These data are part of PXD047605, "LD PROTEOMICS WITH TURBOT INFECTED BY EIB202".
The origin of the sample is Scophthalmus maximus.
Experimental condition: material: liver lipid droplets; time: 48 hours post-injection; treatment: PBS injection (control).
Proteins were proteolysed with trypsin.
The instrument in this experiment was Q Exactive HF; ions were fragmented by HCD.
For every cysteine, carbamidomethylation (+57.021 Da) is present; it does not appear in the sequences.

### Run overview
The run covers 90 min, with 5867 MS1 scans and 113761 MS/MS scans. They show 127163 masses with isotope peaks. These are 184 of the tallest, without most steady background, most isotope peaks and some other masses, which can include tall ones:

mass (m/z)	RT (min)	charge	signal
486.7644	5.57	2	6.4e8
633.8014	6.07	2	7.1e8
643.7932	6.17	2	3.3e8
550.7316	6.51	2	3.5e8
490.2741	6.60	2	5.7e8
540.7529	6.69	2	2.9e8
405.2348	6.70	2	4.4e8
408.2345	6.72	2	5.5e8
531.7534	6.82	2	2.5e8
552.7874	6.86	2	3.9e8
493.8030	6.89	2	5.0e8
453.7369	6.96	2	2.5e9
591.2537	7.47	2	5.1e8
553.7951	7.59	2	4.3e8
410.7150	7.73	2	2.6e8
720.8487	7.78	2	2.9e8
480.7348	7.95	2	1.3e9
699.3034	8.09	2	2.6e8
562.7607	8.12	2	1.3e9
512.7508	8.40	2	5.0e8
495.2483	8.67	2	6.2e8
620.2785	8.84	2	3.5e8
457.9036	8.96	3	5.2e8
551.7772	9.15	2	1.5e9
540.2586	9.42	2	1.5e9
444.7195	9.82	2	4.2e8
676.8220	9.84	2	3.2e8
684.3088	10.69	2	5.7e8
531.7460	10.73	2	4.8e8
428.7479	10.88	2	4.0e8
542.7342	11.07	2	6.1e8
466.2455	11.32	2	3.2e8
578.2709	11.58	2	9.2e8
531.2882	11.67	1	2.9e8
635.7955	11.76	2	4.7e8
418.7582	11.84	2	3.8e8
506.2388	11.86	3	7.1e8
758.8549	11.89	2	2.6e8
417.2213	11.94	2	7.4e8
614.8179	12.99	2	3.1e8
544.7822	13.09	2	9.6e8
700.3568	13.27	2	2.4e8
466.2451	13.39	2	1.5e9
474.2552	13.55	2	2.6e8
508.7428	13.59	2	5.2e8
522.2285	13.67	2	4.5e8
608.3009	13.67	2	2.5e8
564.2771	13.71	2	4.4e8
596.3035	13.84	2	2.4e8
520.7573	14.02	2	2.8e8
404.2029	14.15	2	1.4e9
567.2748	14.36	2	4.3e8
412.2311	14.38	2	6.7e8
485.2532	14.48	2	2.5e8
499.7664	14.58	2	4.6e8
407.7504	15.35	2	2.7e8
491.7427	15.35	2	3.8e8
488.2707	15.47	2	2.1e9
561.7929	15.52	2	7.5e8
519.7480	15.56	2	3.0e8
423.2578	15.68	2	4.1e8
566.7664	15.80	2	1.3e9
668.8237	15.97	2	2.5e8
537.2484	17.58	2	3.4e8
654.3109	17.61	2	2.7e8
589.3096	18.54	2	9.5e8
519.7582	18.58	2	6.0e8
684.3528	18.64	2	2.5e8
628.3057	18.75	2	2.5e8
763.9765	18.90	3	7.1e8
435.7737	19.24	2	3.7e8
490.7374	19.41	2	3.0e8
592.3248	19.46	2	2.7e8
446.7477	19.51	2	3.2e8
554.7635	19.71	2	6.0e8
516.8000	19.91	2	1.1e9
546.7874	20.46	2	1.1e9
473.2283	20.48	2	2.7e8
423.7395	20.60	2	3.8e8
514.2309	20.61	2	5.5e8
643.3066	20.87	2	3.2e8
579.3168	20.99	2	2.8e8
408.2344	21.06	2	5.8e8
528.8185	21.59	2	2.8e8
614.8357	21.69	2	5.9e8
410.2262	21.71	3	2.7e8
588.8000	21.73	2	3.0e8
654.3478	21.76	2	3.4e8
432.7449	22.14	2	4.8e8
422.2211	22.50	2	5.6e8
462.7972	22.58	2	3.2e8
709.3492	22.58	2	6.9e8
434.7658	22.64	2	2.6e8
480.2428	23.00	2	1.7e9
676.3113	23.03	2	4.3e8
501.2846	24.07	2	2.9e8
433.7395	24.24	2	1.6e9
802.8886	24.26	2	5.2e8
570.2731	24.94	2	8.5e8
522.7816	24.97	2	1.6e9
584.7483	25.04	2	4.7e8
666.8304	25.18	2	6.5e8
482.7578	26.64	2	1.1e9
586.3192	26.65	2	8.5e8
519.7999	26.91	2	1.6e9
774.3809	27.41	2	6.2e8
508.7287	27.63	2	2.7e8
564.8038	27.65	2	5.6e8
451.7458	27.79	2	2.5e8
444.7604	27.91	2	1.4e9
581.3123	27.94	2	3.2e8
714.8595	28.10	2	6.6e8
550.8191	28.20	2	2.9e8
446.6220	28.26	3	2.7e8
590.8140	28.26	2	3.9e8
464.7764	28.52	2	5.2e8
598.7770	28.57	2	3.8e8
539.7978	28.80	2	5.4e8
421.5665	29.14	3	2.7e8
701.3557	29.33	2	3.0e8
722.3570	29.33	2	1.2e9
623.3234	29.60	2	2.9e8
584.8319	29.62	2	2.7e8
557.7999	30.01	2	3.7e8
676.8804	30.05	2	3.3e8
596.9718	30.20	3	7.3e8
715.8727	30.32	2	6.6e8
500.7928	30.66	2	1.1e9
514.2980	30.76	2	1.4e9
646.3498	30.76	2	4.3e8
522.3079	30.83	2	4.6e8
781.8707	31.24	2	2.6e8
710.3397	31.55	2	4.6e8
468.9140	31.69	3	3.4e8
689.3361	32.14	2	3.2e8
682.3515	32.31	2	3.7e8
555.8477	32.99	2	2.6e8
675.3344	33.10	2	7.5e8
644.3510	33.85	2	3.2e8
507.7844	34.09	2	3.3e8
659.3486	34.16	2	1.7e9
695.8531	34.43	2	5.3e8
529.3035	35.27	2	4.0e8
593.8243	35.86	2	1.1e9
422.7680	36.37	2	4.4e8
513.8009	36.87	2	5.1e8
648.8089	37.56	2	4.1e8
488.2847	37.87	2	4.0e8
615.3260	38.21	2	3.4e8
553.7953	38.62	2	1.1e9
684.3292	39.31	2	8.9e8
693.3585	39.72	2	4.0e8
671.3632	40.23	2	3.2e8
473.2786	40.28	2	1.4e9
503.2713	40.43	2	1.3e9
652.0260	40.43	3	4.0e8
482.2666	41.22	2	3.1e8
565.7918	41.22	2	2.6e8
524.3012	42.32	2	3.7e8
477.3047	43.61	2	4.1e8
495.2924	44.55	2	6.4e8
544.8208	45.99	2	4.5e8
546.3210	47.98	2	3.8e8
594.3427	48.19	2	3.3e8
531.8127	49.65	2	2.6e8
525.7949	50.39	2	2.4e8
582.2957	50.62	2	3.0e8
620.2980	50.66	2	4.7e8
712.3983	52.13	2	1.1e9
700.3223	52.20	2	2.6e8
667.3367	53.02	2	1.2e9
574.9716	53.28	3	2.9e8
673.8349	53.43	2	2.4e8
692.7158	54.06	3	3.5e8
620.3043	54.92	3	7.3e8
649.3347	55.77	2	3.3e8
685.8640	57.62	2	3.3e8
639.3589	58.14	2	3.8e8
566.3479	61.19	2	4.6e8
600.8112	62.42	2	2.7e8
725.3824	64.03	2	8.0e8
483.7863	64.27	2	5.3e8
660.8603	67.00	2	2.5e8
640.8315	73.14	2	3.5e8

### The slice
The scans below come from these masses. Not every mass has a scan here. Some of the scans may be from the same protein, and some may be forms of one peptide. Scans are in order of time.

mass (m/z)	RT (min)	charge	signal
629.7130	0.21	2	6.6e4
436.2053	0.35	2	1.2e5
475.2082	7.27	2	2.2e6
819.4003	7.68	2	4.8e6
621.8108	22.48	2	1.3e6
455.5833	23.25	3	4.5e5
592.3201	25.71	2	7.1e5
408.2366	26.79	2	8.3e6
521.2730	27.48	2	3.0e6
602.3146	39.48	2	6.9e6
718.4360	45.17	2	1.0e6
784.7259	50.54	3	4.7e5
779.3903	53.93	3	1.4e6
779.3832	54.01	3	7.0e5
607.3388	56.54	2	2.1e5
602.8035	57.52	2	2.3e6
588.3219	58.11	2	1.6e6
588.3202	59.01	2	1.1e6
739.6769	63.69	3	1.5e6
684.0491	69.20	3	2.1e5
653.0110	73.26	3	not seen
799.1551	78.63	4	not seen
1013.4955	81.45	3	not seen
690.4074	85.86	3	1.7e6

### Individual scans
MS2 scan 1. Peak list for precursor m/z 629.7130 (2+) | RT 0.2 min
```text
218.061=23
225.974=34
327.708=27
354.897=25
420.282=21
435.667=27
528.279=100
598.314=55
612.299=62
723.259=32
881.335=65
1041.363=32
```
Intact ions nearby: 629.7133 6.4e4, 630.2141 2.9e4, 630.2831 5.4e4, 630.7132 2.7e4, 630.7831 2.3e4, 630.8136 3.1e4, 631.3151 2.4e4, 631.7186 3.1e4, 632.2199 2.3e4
ID: GCCGTGCCGNR (fairly high)
Source protein: Putative transmembrane 4 L6 family member 5 (tm4sf5, A0A2U9BAN2)
Assignments:
ion	m/z
y6	723.259
y8	881.335
y9	1041.363
b2	218.061

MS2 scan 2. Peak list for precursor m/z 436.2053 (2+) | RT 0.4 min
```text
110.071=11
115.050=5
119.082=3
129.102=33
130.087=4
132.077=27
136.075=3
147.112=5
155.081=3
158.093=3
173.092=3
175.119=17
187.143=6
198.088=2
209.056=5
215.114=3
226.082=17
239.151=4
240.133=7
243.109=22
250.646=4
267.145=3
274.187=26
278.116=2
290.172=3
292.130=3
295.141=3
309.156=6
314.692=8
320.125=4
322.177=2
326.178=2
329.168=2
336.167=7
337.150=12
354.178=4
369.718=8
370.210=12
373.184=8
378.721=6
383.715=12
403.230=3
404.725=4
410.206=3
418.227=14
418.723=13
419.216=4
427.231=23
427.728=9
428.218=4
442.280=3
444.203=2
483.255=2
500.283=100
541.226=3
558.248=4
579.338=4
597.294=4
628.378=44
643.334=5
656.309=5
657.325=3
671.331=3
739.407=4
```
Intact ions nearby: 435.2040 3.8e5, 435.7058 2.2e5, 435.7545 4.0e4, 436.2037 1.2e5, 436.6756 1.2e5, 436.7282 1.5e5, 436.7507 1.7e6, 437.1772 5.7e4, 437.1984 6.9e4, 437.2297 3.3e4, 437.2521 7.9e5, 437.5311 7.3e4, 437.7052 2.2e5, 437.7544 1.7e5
ID: EALNCHK (medium)
Source protein: Integral membrane protein 2B (F2P81_021617, A0A6A4S5S7), if the peptide is right
Assignments:
ion	m/z
y1	147.112
y3	444.203
y4	558.248
y5	671.331
y5 2+	336.167
b4	428.218
y1-H2O	129.102
y1-NH3	130.087
y2-NH3	267.145
y4-NH3	541.226
b4-H2O	410.206
a2	173.092
immonium H	110.071

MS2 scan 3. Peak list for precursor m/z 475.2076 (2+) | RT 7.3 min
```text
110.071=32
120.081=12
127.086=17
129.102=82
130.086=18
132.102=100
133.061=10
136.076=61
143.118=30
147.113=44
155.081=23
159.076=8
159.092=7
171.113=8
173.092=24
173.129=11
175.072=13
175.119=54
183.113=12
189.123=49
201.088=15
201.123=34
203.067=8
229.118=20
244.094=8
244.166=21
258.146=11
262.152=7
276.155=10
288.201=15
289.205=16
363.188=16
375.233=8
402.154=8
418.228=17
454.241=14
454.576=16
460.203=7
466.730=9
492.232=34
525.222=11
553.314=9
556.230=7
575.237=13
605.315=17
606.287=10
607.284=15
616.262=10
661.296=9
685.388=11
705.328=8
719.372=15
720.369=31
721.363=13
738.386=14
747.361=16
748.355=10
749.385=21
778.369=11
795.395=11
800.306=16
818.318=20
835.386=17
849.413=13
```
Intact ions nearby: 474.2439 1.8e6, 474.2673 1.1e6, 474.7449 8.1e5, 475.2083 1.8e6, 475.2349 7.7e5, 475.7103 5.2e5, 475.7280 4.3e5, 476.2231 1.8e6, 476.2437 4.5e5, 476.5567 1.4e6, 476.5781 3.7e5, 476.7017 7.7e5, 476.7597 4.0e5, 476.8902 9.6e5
ID: DSKEDEGGL (high)
Source protein: Putative transmembrane 4 L6 family member 5 (tm4sf5, A0A2U9BAN2)
Assignments:
ion	m/z
y1	132.102
y2	189.123
y7	747.361
b2	203.067
b4	460.203
b5	575.237
b8	818.318
y2-H2O	171.113
b8-H2O	800.306
a2	175.072

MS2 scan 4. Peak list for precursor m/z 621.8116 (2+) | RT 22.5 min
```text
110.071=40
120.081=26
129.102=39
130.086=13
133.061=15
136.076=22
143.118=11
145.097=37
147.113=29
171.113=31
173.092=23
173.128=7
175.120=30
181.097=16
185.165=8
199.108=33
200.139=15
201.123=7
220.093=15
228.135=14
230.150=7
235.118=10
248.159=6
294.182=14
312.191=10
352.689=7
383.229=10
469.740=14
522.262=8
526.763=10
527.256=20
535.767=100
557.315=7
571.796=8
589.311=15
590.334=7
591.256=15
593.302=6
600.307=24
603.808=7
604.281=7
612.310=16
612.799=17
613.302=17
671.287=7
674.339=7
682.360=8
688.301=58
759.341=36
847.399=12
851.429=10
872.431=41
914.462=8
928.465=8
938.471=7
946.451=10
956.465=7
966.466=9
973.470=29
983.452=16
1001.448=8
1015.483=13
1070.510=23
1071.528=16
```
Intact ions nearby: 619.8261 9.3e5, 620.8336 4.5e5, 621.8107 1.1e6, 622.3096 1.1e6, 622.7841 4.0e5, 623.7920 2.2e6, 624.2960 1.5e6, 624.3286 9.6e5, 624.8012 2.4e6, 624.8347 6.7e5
ID: TAPTLAPHSFSN (high)
Source protein: NADH-ubiquinone oxidoreductase chain 5 (ND5, A0A6C0SSE5)
Assignments:
ion	m/z
y1	133.061
y2	220.093
y5	591.256
y6	688.301
y7	759.341
y8	872.431
y9	973.470
y10	1070.510
y10 2+	535.767
b2	173.092
y6-NH3	671.287
y10-H2O 2+	526.763
y10-NH3 2+	527.256
a2	145.097
prec-H2O 2+	612.799
prec-NH3 2+	613.302
int. PT-CO	171.113
int. PT-H2O	181.097
int. PT	199.108
int. PH	235.118
int. PTL-H2O	294.182
int. PTL	312.191
int. APTL	383.229
immonium H	110.071
immonium F	120.081

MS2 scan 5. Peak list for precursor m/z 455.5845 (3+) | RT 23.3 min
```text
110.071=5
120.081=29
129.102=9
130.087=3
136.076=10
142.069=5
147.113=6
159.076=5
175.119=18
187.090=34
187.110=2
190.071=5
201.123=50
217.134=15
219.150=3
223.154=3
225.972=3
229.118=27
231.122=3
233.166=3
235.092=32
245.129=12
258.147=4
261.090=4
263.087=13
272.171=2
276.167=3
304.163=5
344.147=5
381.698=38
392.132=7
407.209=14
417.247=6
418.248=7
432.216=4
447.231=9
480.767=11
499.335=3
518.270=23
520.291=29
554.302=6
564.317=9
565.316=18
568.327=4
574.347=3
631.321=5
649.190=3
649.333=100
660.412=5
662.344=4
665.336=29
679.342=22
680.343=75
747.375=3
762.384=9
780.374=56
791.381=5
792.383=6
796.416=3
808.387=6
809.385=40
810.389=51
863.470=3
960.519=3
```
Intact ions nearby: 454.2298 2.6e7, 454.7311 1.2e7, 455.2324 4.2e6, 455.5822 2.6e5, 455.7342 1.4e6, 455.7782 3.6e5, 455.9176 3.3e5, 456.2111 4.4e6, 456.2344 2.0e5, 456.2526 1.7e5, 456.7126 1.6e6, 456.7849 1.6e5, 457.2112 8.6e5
ID: TGVFPSNYVKPR (low)
Source protein: Intersectin-1 (SMAX5B_008644, A0A2U9CFU4), if the peptide is right
Assignments:
ion	m/z
y1	175.119
y2	272.171
y4	499.335
y7	863.470
y8	960.519
y8 2+	480.767
y9 2+	554.302
b2	159.076
b3	258.147
immonium F	120.081
immonium Y	136.076
Likely also present: MMEIMTR, 2+, precursor 456.21. Ions: b2 263.087, y2 276.167, b3 392.132, y3 407.209, y4 520.291, y5 649.333, y6 780.374

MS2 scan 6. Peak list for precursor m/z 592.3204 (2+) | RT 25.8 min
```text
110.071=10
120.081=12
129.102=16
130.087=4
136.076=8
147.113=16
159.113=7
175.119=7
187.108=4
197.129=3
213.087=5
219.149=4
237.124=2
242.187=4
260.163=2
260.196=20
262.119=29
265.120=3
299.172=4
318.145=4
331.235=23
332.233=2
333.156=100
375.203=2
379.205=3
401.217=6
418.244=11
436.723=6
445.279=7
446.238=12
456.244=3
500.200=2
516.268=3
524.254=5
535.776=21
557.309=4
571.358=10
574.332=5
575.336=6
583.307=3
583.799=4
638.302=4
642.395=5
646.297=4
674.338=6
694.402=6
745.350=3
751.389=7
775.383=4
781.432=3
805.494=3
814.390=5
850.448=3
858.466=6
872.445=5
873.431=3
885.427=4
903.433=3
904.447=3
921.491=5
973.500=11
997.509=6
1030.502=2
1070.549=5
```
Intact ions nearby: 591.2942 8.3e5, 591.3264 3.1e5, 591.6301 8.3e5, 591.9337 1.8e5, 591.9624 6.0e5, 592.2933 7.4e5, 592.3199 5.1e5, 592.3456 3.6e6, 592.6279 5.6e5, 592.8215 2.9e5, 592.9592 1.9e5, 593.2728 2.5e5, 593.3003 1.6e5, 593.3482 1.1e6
ID: IPDSEAPVSLR (fairly high)
Source protein: Intersectin-1 (SMAX5B_008644, A0A2U9CFU4)
Assignments:
ion	m/z
y1	175.119
y5	571.358
y6	642.395
y8	858.466
y9	973.500
y10	1070.549
y10 2+	535.776
prec-H2O 2+	583.307
prec-NH3 2+	583.799

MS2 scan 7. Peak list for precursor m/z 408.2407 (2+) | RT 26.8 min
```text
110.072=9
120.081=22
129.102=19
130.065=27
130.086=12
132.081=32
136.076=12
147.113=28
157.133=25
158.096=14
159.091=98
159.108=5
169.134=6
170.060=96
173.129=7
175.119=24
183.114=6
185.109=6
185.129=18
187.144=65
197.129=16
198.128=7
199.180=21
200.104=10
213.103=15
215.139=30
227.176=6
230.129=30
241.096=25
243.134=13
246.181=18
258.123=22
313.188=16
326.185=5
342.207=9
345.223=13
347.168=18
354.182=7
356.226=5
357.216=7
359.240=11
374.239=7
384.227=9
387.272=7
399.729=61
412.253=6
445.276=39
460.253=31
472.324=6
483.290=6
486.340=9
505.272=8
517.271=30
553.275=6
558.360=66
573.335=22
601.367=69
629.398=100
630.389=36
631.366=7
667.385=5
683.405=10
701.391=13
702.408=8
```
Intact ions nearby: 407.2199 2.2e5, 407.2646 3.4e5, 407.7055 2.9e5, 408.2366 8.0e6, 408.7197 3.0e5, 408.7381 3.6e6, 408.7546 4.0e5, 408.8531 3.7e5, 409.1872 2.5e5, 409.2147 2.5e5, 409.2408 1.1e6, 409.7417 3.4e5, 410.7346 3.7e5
ID: WALAQVK (high)
Source protein: NADH-ubiquinone oxidoreductase chain 5 (ND5, A0A6C0SSE5)
Assignments:
ion	m/z
y1	147.113
y2	246.181
y3	374.239
y4	445.276
y5	558.360
y6	629.398
b2	258.123
y1-H2O	129.102
y1-NH3	130.086
y3-H2O	356.226
y3-NH3	357.216
b5-NH3	553.275
a2	230.129
prec-NH3 2+	399.729
int. LAQ	313.188
int. ALAQ	384.227
int. LAQV	412.253
immonium W	159.091

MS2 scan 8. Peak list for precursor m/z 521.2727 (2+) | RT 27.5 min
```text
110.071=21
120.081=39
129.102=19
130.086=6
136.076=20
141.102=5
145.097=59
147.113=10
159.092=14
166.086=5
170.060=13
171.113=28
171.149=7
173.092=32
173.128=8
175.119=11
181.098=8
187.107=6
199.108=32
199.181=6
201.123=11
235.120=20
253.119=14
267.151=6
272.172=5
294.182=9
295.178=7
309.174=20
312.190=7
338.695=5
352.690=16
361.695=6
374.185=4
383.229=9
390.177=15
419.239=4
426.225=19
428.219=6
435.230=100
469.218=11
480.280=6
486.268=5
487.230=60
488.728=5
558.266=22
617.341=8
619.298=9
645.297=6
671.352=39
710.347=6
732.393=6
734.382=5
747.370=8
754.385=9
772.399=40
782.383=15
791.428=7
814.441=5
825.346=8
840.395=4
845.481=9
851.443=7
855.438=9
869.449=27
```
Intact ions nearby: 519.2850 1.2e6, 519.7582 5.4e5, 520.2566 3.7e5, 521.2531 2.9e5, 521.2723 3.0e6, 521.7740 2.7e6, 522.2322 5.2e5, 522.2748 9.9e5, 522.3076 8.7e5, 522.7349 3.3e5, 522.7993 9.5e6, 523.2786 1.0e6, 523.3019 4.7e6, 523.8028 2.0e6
Compared with scan 4, this peptide measures about 201.08 Da lighter. Recurring here: scan 4's b2. Shifted by that mass: scan 4's y5 to 390.177 (y3 here), y6 to 487.230 (y4 here), y7 to 558.266 (y5 here), y8 to 671.352 (y6 here), y9 to 772.399 (y7 here).
ID: TAPTLAPHSF (high)
Source protein: NADH-ubiquinone oxidoreductase chain 5 (ND5, A0A6C0SSE5)
Assignments:
ion	m/z
y1	166.086
y2	253.119
y3	390.177
y4	487.230
y5	558.266
y6	671.352
y7	772.399
y8	869.449
y8 2+	435.230
b2	173.092
y4-H2O	469.218
y7-H2O	754.385
y8-H2O	851.443
y8-H2O 2+	426.225
a2	145.097
int. PT-CO	171.113
int. PT-H2O	181.098
int. PT	199.108
int. PH	235.120
int. PTL-H2O	294.182
int. PTL	312.190
int. APTL	383.229
int. LAPH	419.239
int. PTLAP	480.280
int. PTLAPH	617.341
immonium H	110.071
immonium F	120.081

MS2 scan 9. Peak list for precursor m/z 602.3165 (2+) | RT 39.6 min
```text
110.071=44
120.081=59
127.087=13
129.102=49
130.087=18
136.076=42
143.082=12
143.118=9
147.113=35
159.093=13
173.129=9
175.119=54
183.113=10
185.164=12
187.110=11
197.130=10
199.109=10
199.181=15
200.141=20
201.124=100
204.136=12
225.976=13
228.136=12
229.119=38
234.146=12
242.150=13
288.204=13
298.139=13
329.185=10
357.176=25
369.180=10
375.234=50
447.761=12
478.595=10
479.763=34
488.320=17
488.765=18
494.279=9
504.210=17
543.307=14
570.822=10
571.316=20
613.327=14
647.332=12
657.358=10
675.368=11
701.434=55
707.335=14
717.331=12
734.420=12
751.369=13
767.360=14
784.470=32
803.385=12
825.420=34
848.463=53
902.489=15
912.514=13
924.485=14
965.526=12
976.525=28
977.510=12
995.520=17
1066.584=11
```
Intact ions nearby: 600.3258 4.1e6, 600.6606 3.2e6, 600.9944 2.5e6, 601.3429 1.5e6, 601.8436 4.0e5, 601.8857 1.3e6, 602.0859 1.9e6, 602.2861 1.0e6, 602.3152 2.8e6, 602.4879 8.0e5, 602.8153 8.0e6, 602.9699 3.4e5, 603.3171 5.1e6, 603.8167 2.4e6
ID: unidentified
Several fragments fit a peptide of similar m/z: DLQM[+15.9949]VNISLR, 2+, precursor 602.82. Ions: y1 175.119, b2 229.119, y2 288.204, b3 357.176, y3 375.234, y4 488.320, b4 504.210, y6 701.434, y7 848.463, y8 976.525

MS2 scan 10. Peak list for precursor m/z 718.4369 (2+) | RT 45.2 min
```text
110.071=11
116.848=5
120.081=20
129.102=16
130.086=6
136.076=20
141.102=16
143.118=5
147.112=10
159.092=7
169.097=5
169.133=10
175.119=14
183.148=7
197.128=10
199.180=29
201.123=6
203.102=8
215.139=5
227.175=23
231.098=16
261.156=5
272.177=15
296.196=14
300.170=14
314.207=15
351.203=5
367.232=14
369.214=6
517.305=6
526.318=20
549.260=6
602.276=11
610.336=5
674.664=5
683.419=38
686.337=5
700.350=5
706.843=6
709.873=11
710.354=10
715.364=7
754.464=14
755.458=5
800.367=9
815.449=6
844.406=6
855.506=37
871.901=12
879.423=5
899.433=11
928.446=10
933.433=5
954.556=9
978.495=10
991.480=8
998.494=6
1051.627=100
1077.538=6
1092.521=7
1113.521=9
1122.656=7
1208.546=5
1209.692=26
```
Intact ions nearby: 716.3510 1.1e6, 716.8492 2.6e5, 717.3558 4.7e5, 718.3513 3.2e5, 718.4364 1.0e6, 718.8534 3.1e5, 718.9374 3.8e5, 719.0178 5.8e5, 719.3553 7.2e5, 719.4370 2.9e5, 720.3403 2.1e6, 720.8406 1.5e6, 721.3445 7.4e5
ID: LISAPVTAPAVVAAR (high)
Source protein: Intersectin-1 (SMAX5B_008644, A0A2U9CFU4)
Assignments:
ion	m/z
y1	175.119
y7	683.419
y8	754.464
y9	855.506
y11	1051.627
y11 2+	526.318
y12	1122.656
y13	1209.692
b2	227.175
b3	314.207
y3-NH3	300.170
y8-NH3 2+	369.214
y11-H2O 2+	517.305
b3-H2O	296.196
b4-H2O	367.232
a2	199.180
int. AP-CO	141.102
int. AP	169.097
int. PV-CO	169.133
int. PV	197.128
int. IS	201.123
Likely also present: LWIDQSGEIDVVNHTTGDR, 3+, precursor 719.02. Ions: y5 549.260, y7 800.367, y8 899.433, y10 1113.521

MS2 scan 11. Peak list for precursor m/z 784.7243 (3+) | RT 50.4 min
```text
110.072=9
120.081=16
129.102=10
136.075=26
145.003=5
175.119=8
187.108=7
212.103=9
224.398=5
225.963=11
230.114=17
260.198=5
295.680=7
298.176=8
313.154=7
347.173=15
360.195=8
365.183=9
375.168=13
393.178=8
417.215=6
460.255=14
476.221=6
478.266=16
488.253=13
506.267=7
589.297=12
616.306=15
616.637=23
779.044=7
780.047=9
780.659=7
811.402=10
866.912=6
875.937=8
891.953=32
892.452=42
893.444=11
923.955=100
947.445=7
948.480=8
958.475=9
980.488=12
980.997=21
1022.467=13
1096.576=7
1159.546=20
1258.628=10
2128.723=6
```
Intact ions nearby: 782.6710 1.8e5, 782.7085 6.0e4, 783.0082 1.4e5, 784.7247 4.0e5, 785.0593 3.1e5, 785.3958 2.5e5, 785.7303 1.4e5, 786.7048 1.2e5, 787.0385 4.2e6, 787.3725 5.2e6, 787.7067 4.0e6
ID: AGTYLPQSYLVHEEM[+15.9949]IVTER (fairly high)
Source protein: Integral membrane protein 2B (F2P81_021617, A0A6A4S5S7)
Assignments:
ion	m/z
y1	175.119
y7	893.444
y9	1159.546
y10	1258.628
y13 2+	811.402
y15 2+	923.955
y16 2+	980.488
b3	230.114
b4	393.178
b5	506.267
y14-NH3 2+	866.912
y15-CH4SO 2+	891.953
b3-H2O	212.103
b4-H2O	375.168
b5-H2O	488.253
a4	365.183
a5	478.266
prec-NH3 3+	779.044
int. PQS	313.154
int. M[+15.9949]IV	360.195
int. PQSYL	589.297
immonium H	110.072
immonium Y	136.075
y15-CH4SO 2+ 13C	892.452
y16 2+ 13C	980.997

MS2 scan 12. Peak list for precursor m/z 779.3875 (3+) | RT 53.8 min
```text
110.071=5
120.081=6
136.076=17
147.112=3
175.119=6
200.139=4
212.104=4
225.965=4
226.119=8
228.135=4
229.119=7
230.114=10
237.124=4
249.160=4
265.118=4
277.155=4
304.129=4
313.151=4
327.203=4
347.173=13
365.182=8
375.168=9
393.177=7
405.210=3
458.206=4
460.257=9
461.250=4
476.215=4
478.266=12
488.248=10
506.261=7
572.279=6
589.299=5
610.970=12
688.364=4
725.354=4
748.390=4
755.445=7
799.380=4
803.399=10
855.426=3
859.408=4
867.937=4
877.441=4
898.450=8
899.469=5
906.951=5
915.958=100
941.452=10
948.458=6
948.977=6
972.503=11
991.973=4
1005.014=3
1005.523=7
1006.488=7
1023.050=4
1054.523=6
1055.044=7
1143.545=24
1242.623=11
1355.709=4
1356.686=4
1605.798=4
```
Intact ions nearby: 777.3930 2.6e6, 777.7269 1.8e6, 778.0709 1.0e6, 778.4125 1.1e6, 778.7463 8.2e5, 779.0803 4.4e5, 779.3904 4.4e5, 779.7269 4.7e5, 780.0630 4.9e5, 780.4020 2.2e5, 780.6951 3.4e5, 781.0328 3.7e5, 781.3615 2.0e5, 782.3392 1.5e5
Relative to scan 11, this peptide measures about 16.01 Da lighter. The peaks in common include scan 11's b3, b4, b5 and y1. Moved by the same mass, divided by the ion's charge: scan 11's y7 to 877.441, y9 to 1143.545, y10 to 1242.623, y13 2+ to 803.399, y15 2+ to 915.958.
ID: AGTYLPQSYLVHEEMIVTER (fairly high)
Source protein: Integral membrane protein 2B (F2P81_021617, A0A6A4S5S7)
Assignments:
ion	m/z
y1	175.119
y3	405.210
y7	877.441
y8	1006.488
y9	1143.545
y9 2+	572.279
y10	1242.623
y11	1355.709
y13	1605.798
y13 2+	803.399
y15 2+	915.958
y16 2+	972.503
b3	230.114
b4	393.177
b5	506.261
y15-H2O 2+	906.951
b3-H2O	212.104
b4-H2O	375.168
b5-H2O	488.248
a4	365.182
a5	478.266
int. PQ	226.119
int. TY-CO	237.124
int. YL-CO	249.160
int. TY	265.118
int. YL	277.155
int. PQS	313.151
int. PQSY	476.215
int. PQSYL	589.299
int. PQSYLV	688.364
immonium H	110.071
immonium Y	136.076

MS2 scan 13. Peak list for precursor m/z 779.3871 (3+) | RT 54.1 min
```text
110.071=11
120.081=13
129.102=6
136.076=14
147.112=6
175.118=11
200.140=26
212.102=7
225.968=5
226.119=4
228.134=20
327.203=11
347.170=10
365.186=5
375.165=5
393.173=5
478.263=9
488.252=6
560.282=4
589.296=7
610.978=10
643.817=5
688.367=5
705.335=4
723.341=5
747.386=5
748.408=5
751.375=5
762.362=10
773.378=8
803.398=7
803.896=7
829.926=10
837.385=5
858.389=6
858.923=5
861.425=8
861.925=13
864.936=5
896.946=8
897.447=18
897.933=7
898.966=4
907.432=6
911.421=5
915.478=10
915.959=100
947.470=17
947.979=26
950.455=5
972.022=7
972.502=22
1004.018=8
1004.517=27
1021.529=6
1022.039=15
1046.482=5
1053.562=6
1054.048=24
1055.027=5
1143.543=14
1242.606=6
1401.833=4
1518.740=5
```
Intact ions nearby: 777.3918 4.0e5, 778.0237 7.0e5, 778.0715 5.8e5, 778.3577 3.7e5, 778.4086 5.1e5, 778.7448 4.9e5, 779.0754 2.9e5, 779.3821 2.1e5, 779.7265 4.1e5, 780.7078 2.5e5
Same precursor as scan 12 and at about the same time. Recurring here: scan 12's b4, y1, y9, y10, y13 2+, y15 2+ and y16 2+.
ID: AGTYLPQSYLVHEEMIVTER (fairly high)
Source protein: Integral membrane protein 2B (F2P81_021617, A0A6A4S5S7)
Assignments:
ion	m/z
y1	175.118
y6	748.408
y9	1143.543
y10	1242.606
y12	1518.740
y13 2+	803.398
y15 2+	915.959
y16 2+	972.502
y17 2+	1054.048
b4	393.173
y12-NH3 2+	751.375
y14-NH3 2+	858.923
y15-NH3 2+	907.432
b3-H2O	212.102
b4-H2O	375.165
b5-H2O	488.252
prec-H2O 3+	773.378
int. PQSYL	589.296
int. PQSYLV	688.367
immonium H	110.071
immonium Y	136.076
y13 2+ 13C	803.896

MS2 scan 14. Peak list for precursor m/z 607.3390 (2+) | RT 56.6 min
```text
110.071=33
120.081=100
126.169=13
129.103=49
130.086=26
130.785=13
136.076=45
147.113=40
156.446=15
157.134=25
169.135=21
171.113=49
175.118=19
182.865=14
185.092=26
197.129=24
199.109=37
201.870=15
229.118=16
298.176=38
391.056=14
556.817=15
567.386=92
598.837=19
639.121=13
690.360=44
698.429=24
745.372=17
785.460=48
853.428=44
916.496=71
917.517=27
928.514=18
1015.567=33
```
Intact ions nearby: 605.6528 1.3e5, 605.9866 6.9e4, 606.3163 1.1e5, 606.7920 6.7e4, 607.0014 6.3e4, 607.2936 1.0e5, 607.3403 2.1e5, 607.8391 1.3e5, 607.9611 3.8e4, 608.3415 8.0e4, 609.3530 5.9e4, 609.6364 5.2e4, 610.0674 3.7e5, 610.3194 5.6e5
ID: TPVMSMPPLLK (high)
Source protein: NADH-ubiquinone oxidoreductase chain 5 (ND5, A0A6C0SSE5)
Assignments:
ion	m/z
y1	147.113
y5	567.386
y6	698.429
y7	785.460
y8	916.496
y9	1015.567
y10 2+	556.817
b2	199.109
b3	298.176
y1-H2O	129.103
y1-NH3	130.086
a2	171.113
int. PV-CO	169.135
int. PV	197.129

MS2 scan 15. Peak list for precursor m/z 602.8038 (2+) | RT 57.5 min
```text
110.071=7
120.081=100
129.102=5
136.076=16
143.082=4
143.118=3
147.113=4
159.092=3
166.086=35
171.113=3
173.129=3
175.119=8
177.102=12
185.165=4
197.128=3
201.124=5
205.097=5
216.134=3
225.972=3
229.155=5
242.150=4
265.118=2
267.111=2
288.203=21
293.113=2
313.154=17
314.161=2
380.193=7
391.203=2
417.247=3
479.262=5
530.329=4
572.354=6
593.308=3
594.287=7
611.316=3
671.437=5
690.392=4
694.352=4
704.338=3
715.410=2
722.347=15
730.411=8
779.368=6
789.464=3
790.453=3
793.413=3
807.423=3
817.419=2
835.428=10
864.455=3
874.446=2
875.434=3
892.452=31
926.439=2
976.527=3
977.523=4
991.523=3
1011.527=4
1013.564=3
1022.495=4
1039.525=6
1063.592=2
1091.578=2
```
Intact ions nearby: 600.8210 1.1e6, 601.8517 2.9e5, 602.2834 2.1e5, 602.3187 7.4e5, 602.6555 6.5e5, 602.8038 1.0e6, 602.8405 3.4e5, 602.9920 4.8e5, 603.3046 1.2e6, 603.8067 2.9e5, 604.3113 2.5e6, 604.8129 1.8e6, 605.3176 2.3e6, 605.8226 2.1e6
ID: LEHVDQLGFF (high)
Source protein: Integral membrane protein 2B (F2P81_021617, A0A6A4S5S7)
Assignments:
ion	m/z
y1	166.086
y2	313.154
y5	611.316
b3	380.193
b4	479.262
b5	594.287
b6	722.347
b7	835.428
b8	892.452
b9	1039.525
b6-H2O	704.338
b7-H2O	817.419
b8-H2O	874.446
b8-NH3	875.434
b9-NH3	1022.495
a6	694.352
a8	864.455
a9	1011.527
int. LG-CO	143.118
int. LG	171.113
int. GF-CO	177.102
int. GF	205.097
int. QL	242.150
int. EH	267.111
immonium H	110.071
immonium F	120.081

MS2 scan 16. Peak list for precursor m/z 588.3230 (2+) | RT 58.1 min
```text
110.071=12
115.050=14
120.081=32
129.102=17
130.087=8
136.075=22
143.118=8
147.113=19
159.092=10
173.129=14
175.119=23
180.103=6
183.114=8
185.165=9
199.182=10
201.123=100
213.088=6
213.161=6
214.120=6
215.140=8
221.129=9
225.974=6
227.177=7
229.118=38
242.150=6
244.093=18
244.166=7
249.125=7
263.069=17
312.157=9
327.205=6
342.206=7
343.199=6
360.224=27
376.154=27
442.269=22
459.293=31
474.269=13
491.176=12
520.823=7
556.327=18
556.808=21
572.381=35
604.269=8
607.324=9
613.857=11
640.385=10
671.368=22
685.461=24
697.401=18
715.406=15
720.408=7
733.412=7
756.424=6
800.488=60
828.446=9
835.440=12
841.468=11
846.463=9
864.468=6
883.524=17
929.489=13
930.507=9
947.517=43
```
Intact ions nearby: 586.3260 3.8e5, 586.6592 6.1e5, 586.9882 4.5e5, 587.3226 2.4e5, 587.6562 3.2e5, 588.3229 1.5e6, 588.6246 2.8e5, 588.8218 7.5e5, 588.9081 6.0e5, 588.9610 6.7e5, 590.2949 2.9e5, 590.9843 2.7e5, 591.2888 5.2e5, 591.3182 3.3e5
ID: DLM[+15.9949]DLLVNVK (high)
Source protein: Integral membrane protein 2B (F2P81_021617, A0A6A4S5S7)
Assignments:
ion	m/z
y1	147.113
y3	360.224
y4	459.293
y5	572.381
y6	685.461
y7	800.488
y8	947.517
y8 2+	474.269
b2	229.118
b3	376.154
b4	491.176
b5	604.269
y1-H2O	129.102
y1-NH3	130.087
y3-NH3	343.199
y4-NH3	442.269
y8-CH4SO	883.524
b3-CH4SO	312.157
a2	201.123
int. LV-CO	185.165
int. LL-CO	199.182
int. LV	213.161
int. VN	214.120
int. LL	227.177
int. M[+15.9949]D	263.069
int. LVN	327.205

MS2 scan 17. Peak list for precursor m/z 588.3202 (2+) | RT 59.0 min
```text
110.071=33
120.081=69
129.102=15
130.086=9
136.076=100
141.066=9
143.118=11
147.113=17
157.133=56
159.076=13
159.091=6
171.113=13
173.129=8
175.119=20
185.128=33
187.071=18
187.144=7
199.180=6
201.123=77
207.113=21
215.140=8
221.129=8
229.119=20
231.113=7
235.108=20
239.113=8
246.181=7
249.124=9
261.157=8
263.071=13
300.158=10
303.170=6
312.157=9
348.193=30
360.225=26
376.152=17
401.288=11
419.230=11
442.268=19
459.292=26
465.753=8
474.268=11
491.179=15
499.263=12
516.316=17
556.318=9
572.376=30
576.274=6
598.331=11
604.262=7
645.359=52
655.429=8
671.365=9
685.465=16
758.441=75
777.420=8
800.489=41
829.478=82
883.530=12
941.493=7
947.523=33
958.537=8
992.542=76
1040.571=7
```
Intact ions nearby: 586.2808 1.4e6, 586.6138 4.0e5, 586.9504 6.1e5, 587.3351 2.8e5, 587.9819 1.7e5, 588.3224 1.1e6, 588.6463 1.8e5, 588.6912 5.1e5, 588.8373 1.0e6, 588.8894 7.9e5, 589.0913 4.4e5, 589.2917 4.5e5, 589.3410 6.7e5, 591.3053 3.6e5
Same precursor as scan 16. The peaks in common include that scan's y1, y3, y4, y5, y6, y7, y8 and y8 2+.
ID: DLM[+15.9949]DLLVNVK (high)
Source protein: Integral membrane protein 2B (F2P81_021617, A0A6A4S5S7)
Assignments:
ion	m/z
y1	147.113
y2	246.181
y3	360.225
y4	459.292
y5	572.376
y6	685.465
y7	800.489
y8	947.523
y8 2+	474.268
b2	229.119
b3	376.152
b4	491.179
b5	604.262
y1-H2O	129.102
y1-NH3	130.086
y4-NH3	442.268
y8-CH4SO	883.530
y8-NH3 2+	465.753
b3-CH4SO	312.157
a2	201.123
a5	576.274
prec-CH4SO 2+	556.318
Likely also present: ALYAIEDIIR, 2+, precursor 588.84. Ions: y1 175.119, b2 185.128, b3 348.193, y3 401.288, b4 419.230, y4 516.316, y5 645.359, y6 758.441, y7 829.478, y8 992.542

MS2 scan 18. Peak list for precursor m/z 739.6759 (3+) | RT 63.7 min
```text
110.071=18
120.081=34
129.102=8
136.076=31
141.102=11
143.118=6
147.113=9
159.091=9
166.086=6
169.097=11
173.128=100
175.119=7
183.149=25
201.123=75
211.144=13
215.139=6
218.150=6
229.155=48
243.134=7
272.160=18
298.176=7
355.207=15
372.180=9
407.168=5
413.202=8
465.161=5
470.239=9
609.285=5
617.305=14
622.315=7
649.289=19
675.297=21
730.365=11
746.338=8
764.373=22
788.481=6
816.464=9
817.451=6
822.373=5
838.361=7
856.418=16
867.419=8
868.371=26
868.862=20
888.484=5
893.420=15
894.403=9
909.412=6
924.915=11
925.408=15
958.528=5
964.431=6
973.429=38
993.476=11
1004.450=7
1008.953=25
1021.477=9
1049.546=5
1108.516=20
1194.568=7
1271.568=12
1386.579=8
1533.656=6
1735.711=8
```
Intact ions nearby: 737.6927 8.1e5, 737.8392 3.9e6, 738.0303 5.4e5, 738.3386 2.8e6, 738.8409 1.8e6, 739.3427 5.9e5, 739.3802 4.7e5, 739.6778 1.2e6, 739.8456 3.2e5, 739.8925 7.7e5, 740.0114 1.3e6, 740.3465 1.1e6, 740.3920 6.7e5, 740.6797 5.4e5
ID: SIAPLSDFDYSQEFFDHAK (high)
Source protein: Putative guanine nucleotide-binding protein G(Olf) subunit alpha (SMAX5B_006419, A0A2U9BIZ5)
Assignments:
ion	m/z
y1	147.113
y2	218.150
y3	355.207
y4	470.239
y5	617.305
y6	764.373
y7	893.420
y8	1021.477
y9	1108.516
y10	1271.568
y11	1386.579
y12	1533.656
y14	1735.711
y14 2+	868.371
y15 2+	924.915
y16 2+	973.429
y16 3+	649.289
y17 2+	1008.953
b2	201.123
b3	272.160
y1-H2O	129.102
y8-NH3	1004.450
y16-H2O 2+	964.431
a2	173.128
int. AP-CO	141.102
int. AP	169.097
int. PL-CO	183.149
int. PL	211.144
int. PLS	298.176
int. PLSD	413.202
int. SDFD	465.161
int. PLSDFD	675.297
immonium H	110.071
immonium F	120.081
immonium Y	136.076
y15 2+ 13C	925.408

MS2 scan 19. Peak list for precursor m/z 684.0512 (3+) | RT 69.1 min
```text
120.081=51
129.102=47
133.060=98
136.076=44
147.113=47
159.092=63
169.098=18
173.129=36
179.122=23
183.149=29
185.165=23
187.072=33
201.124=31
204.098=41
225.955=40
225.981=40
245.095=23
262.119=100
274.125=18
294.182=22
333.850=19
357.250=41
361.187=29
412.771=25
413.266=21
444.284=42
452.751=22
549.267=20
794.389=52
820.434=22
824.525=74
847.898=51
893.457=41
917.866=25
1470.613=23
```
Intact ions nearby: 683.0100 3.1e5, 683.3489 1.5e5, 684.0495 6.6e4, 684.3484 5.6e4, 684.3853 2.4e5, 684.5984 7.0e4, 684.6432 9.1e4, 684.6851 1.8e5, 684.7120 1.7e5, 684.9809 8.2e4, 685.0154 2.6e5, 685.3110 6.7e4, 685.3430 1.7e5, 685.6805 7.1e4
ID: FNVLAPINENNPAVISPLK (fairly high)
Source protein: NADH-ubiquinone oxidoreductase chain 5 (ND5, A0A6C0SSE5)
Assignments:
ion	m/z
y1	147.113
y3	357.250
y4	444.284
y8	824.525
y8 2+	412.771
b2	262.119
b3	361.187
y1-H2O	129.102
b2-NH3	245.095
immonium F	120.081

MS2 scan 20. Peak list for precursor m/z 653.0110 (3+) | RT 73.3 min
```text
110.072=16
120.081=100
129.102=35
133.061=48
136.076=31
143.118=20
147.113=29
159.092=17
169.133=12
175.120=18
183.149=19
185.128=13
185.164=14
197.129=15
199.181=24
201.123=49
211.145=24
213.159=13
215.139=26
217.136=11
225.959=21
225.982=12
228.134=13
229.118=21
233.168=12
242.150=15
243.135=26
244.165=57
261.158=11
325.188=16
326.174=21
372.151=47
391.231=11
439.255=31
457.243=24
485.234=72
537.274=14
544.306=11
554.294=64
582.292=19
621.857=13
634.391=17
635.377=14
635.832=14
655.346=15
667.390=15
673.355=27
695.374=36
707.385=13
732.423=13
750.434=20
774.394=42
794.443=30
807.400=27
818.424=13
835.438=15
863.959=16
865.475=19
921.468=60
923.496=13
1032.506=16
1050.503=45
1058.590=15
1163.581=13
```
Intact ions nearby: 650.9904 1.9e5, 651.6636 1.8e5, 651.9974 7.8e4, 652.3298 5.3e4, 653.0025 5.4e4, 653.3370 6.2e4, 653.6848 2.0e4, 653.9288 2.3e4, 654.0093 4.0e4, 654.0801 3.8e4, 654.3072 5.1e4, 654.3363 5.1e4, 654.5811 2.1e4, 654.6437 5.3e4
ID: unidentified

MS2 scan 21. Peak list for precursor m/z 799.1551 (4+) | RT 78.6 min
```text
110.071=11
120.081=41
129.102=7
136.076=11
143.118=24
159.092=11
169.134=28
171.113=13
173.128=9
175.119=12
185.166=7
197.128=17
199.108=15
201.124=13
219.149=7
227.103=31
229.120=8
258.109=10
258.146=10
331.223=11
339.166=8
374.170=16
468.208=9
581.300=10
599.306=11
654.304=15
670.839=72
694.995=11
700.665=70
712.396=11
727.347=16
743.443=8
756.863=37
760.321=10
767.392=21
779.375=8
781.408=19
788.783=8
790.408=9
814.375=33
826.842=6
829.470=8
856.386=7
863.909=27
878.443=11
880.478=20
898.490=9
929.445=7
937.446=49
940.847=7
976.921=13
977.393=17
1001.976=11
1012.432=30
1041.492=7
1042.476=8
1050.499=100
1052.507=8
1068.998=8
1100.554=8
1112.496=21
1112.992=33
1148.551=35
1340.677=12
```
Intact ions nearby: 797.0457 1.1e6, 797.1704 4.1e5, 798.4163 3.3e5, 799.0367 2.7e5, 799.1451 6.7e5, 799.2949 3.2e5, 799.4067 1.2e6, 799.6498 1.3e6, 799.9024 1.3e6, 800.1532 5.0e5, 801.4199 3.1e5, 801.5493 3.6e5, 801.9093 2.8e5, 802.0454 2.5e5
ID: EQVELISVPVPEFVDGDPADIVHDFDRR (fairly high)
Source protein: Integral membrane protein 2B (F2P81_021617, A0A6A4S5S7)
Assignments:
ion	m/z
y1	175.119
y2	331.223
y11	1340.677
y11 2+	670.839
y13 2+	756.863
y14 2+	814.375
y15 2+	863.909
y16 2+	937.446
y17 2+	1001.976
y18 2+	1050.499
y18 3+	700.665
y20 2+	1148.551
b2	258.109
b5	599.306
b6	712.396
b8	898.490
y18-H2O 2+	1041.492
b3-H2O	339.166
b4-H2O	468.208
b5-H2O	581.300
b7-H2O	781.408
b8-H2O	880.478
int. VP-CO	169.134
int. IS-CO	173.128
int. VP	197.128
int. PE-CO	199.108
int. IS	201.124
int. PE	227.103
int. VE	229.120
int. PEF	374.170
immonium H	110.071
immonium F	120.081

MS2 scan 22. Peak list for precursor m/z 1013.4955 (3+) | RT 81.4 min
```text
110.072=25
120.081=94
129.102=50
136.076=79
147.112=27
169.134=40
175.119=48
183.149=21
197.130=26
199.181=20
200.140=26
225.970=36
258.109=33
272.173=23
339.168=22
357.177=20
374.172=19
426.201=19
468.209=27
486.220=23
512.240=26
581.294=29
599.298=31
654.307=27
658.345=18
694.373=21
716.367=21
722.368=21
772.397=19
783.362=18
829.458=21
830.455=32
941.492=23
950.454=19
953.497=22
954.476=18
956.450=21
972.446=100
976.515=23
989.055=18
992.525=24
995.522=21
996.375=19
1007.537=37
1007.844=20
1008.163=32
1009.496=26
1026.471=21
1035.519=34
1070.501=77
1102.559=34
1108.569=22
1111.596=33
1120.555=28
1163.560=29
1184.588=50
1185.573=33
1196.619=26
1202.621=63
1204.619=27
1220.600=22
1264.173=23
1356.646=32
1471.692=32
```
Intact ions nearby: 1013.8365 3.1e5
ID: EQVELISVPVPEFVDGDPADIVHDFDR isolated at M+1 (fairly high)
Source protein: Integral membrane protein 2B (F2P81_021617, A0A6A4S5S7)
Assignments:
ion	m/z
y1	175.119
y10	1184.588
y17 2+	972.446
y19 2+	1070.501
y21 2+	1163.560
b2	258.109
b3	357.177
b4	486.220
b5	599.298
b3-H2O	339.168
b4-H2O	468.209
b5-H2O	581.294
b6-H2O	694.373
int. PEF	374.172
immonium H	110.072
immonium F	120.081

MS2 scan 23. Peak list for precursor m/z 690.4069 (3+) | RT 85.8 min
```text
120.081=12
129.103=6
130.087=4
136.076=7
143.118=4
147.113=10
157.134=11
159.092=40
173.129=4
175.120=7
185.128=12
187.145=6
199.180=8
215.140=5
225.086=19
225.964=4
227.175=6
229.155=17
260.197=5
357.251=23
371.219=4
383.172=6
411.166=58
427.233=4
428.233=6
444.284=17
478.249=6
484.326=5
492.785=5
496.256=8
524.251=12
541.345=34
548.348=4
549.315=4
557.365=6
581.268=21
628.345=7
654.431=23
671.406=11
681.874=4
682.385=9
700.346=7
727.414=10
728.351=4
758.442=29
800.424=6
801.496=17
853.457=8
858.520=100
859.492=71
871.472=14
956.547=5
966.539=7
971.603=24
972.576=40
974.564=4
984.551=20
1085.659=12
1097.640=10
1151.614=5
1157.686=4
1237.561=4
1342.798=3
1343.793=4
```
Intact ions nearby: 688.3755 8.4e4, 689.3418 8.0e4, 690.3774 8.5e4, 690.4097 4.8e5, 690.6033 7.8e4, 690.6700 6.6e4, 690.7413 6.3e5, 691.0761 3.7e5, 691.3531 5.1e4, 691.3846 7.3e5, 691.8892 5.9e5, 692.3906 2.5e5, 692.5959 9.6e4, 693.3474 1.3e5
ID: LAWGSLVSGLLITSNISPLK (high)
Source protein: NADH-ubiquinone oxidoreductase chain 5 (ND5, A0A6C0SSE5)
Assignments:
ion	m/z
y1	147.113
y2	260.197
y3	357.251
y4	444.284
y5	557.365
y6	671.406
y7	758.442
y8	859.492
y9	972.576
y10	1085.659
y13	1342.798
b2	185.128
b4	428.233
b6	628.345
b7	727.414
b9	871.472
b10	984.551
b11	1097.640
y1-H2O	129.103
y1-NH3	130.087
b9-H2O	853.457
b10-H2O	966.539
a2	157.134
int. IT-CO	187.145
int. LL-CO	199.180
int. IT	215.140
int. LL	227.175
immonium W	159.092
y13 13C	1343.793

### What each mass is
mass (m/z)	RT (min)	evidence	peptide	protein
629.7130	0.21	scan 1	GCCGTGCCGNR	tm4sf5
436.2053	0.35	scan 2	EALNCHK (uncertain)	Integral membrane protein 2B (A0A6A4S5S7), if the peptide is right
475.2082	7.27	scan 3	DSKEDEGGL	tm4sf5
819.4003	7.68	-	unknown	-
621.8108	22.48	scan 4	TAPTLAPHSFSN	ND5
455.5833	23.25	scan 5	TGVFPSNYVKPR (uncertain)	Intersectin-1 (A0A2U9CFU4), if the peptide is right
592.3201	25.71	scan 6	IPDSEAPVSLR	Intersectin-1 (A0A2U9CFU4)
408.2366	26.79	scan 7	WALAQVK	ND5
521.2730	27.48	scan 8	TAPTLAPHSF	ND5
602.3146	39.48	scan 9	unknown	-
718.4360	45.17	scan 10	LISAPVTAPAVVAAR	Intersectin-1 (A0A2U9CFU4)
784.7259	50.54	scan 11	AGTYLPQSYLVHEEM[+15.9949]IVTER	Integral membrane protein 2B (A0A6A4S5S7)
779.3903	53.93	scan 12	AGTYLPQSYLVHEEMIVTER	Integral membrane protein 2B (A0A6A4S5S7)
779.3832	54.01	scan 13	AGTYLPQSYLVHEEMIVTER	Integral membrane protein 2B (A0A6A4S5S7)
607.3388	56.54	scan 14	TPVMSMPPLLK	ND5
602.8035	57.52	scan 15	LEHVDQLGFF	Integral membrane protein 2B (A0A6A4S5S7)
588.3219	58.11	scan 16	DLM[+15.9949]DLLVNVK	Integral membrane protein 2B (A0A6A4S5S7)
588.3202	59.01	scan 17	DLM[+15.9949]DLLVNVK	Integral membrane protein 2B (A0A6A4S5S7)
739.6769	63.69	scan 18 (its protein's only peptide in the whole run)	SIAPLSDFDYSQEFFDHAK	Putative guanine nucleotide-binding protein G(Olf) subunit alpha (A0A2U9BIZ5) (rests on one peptide)
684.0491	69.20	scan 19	FNVLAPINENNPAVISPLK	ND5
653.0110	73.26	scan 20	unknown	-
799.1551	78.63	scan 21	EQVELISVPVPEFVDGDPADIVHDFDRR	Integral membrane protein 2B (A0A6A4S5S7)
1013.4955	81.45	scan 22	EQVELISVPVPEFVDGDPADIVHDFDR isolated at M+1	Integral membrane protein 2B (A0A6A4S5S7)
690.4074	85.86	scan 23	LAWGSLVSGLLITSNISPLK	ND5

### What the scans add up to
- Scans 1 and 3: 2 peptides of Putative transmembrane 4 L6 family member 5 (tm4sf5, A0A2U9BAN2). These scans cover residues 73-83 and 194-202 of its 202 residues.
- Scans 4, 7, 8, 14, 19 and 23: 6 peptides of NADH-ubiquinone oxidoreductase chain 5 (ND5, A0A6C0SSE5). These scans cover residues 36-42, 443-461, 463-493 and 520-531 of its 612 residues.
- Scans 6 and 10: 2 peptides of Intersectin-1 (SMAX5B_008644, A0A2U9CFU4). These scans cover residues 830-840 and 1002-1016 of its 1768 residues. Scan 5 may belong here too.
- Scans 11, 12, 13, 15, 16, 17, 21 and 22: 5 peptides of Integral membrane protein 2B (F2P81_021617, A0A6A4S5S7). These scans cover residues 119-146 and 173-212 of its 1246 residues. Scan 2 may belong here too.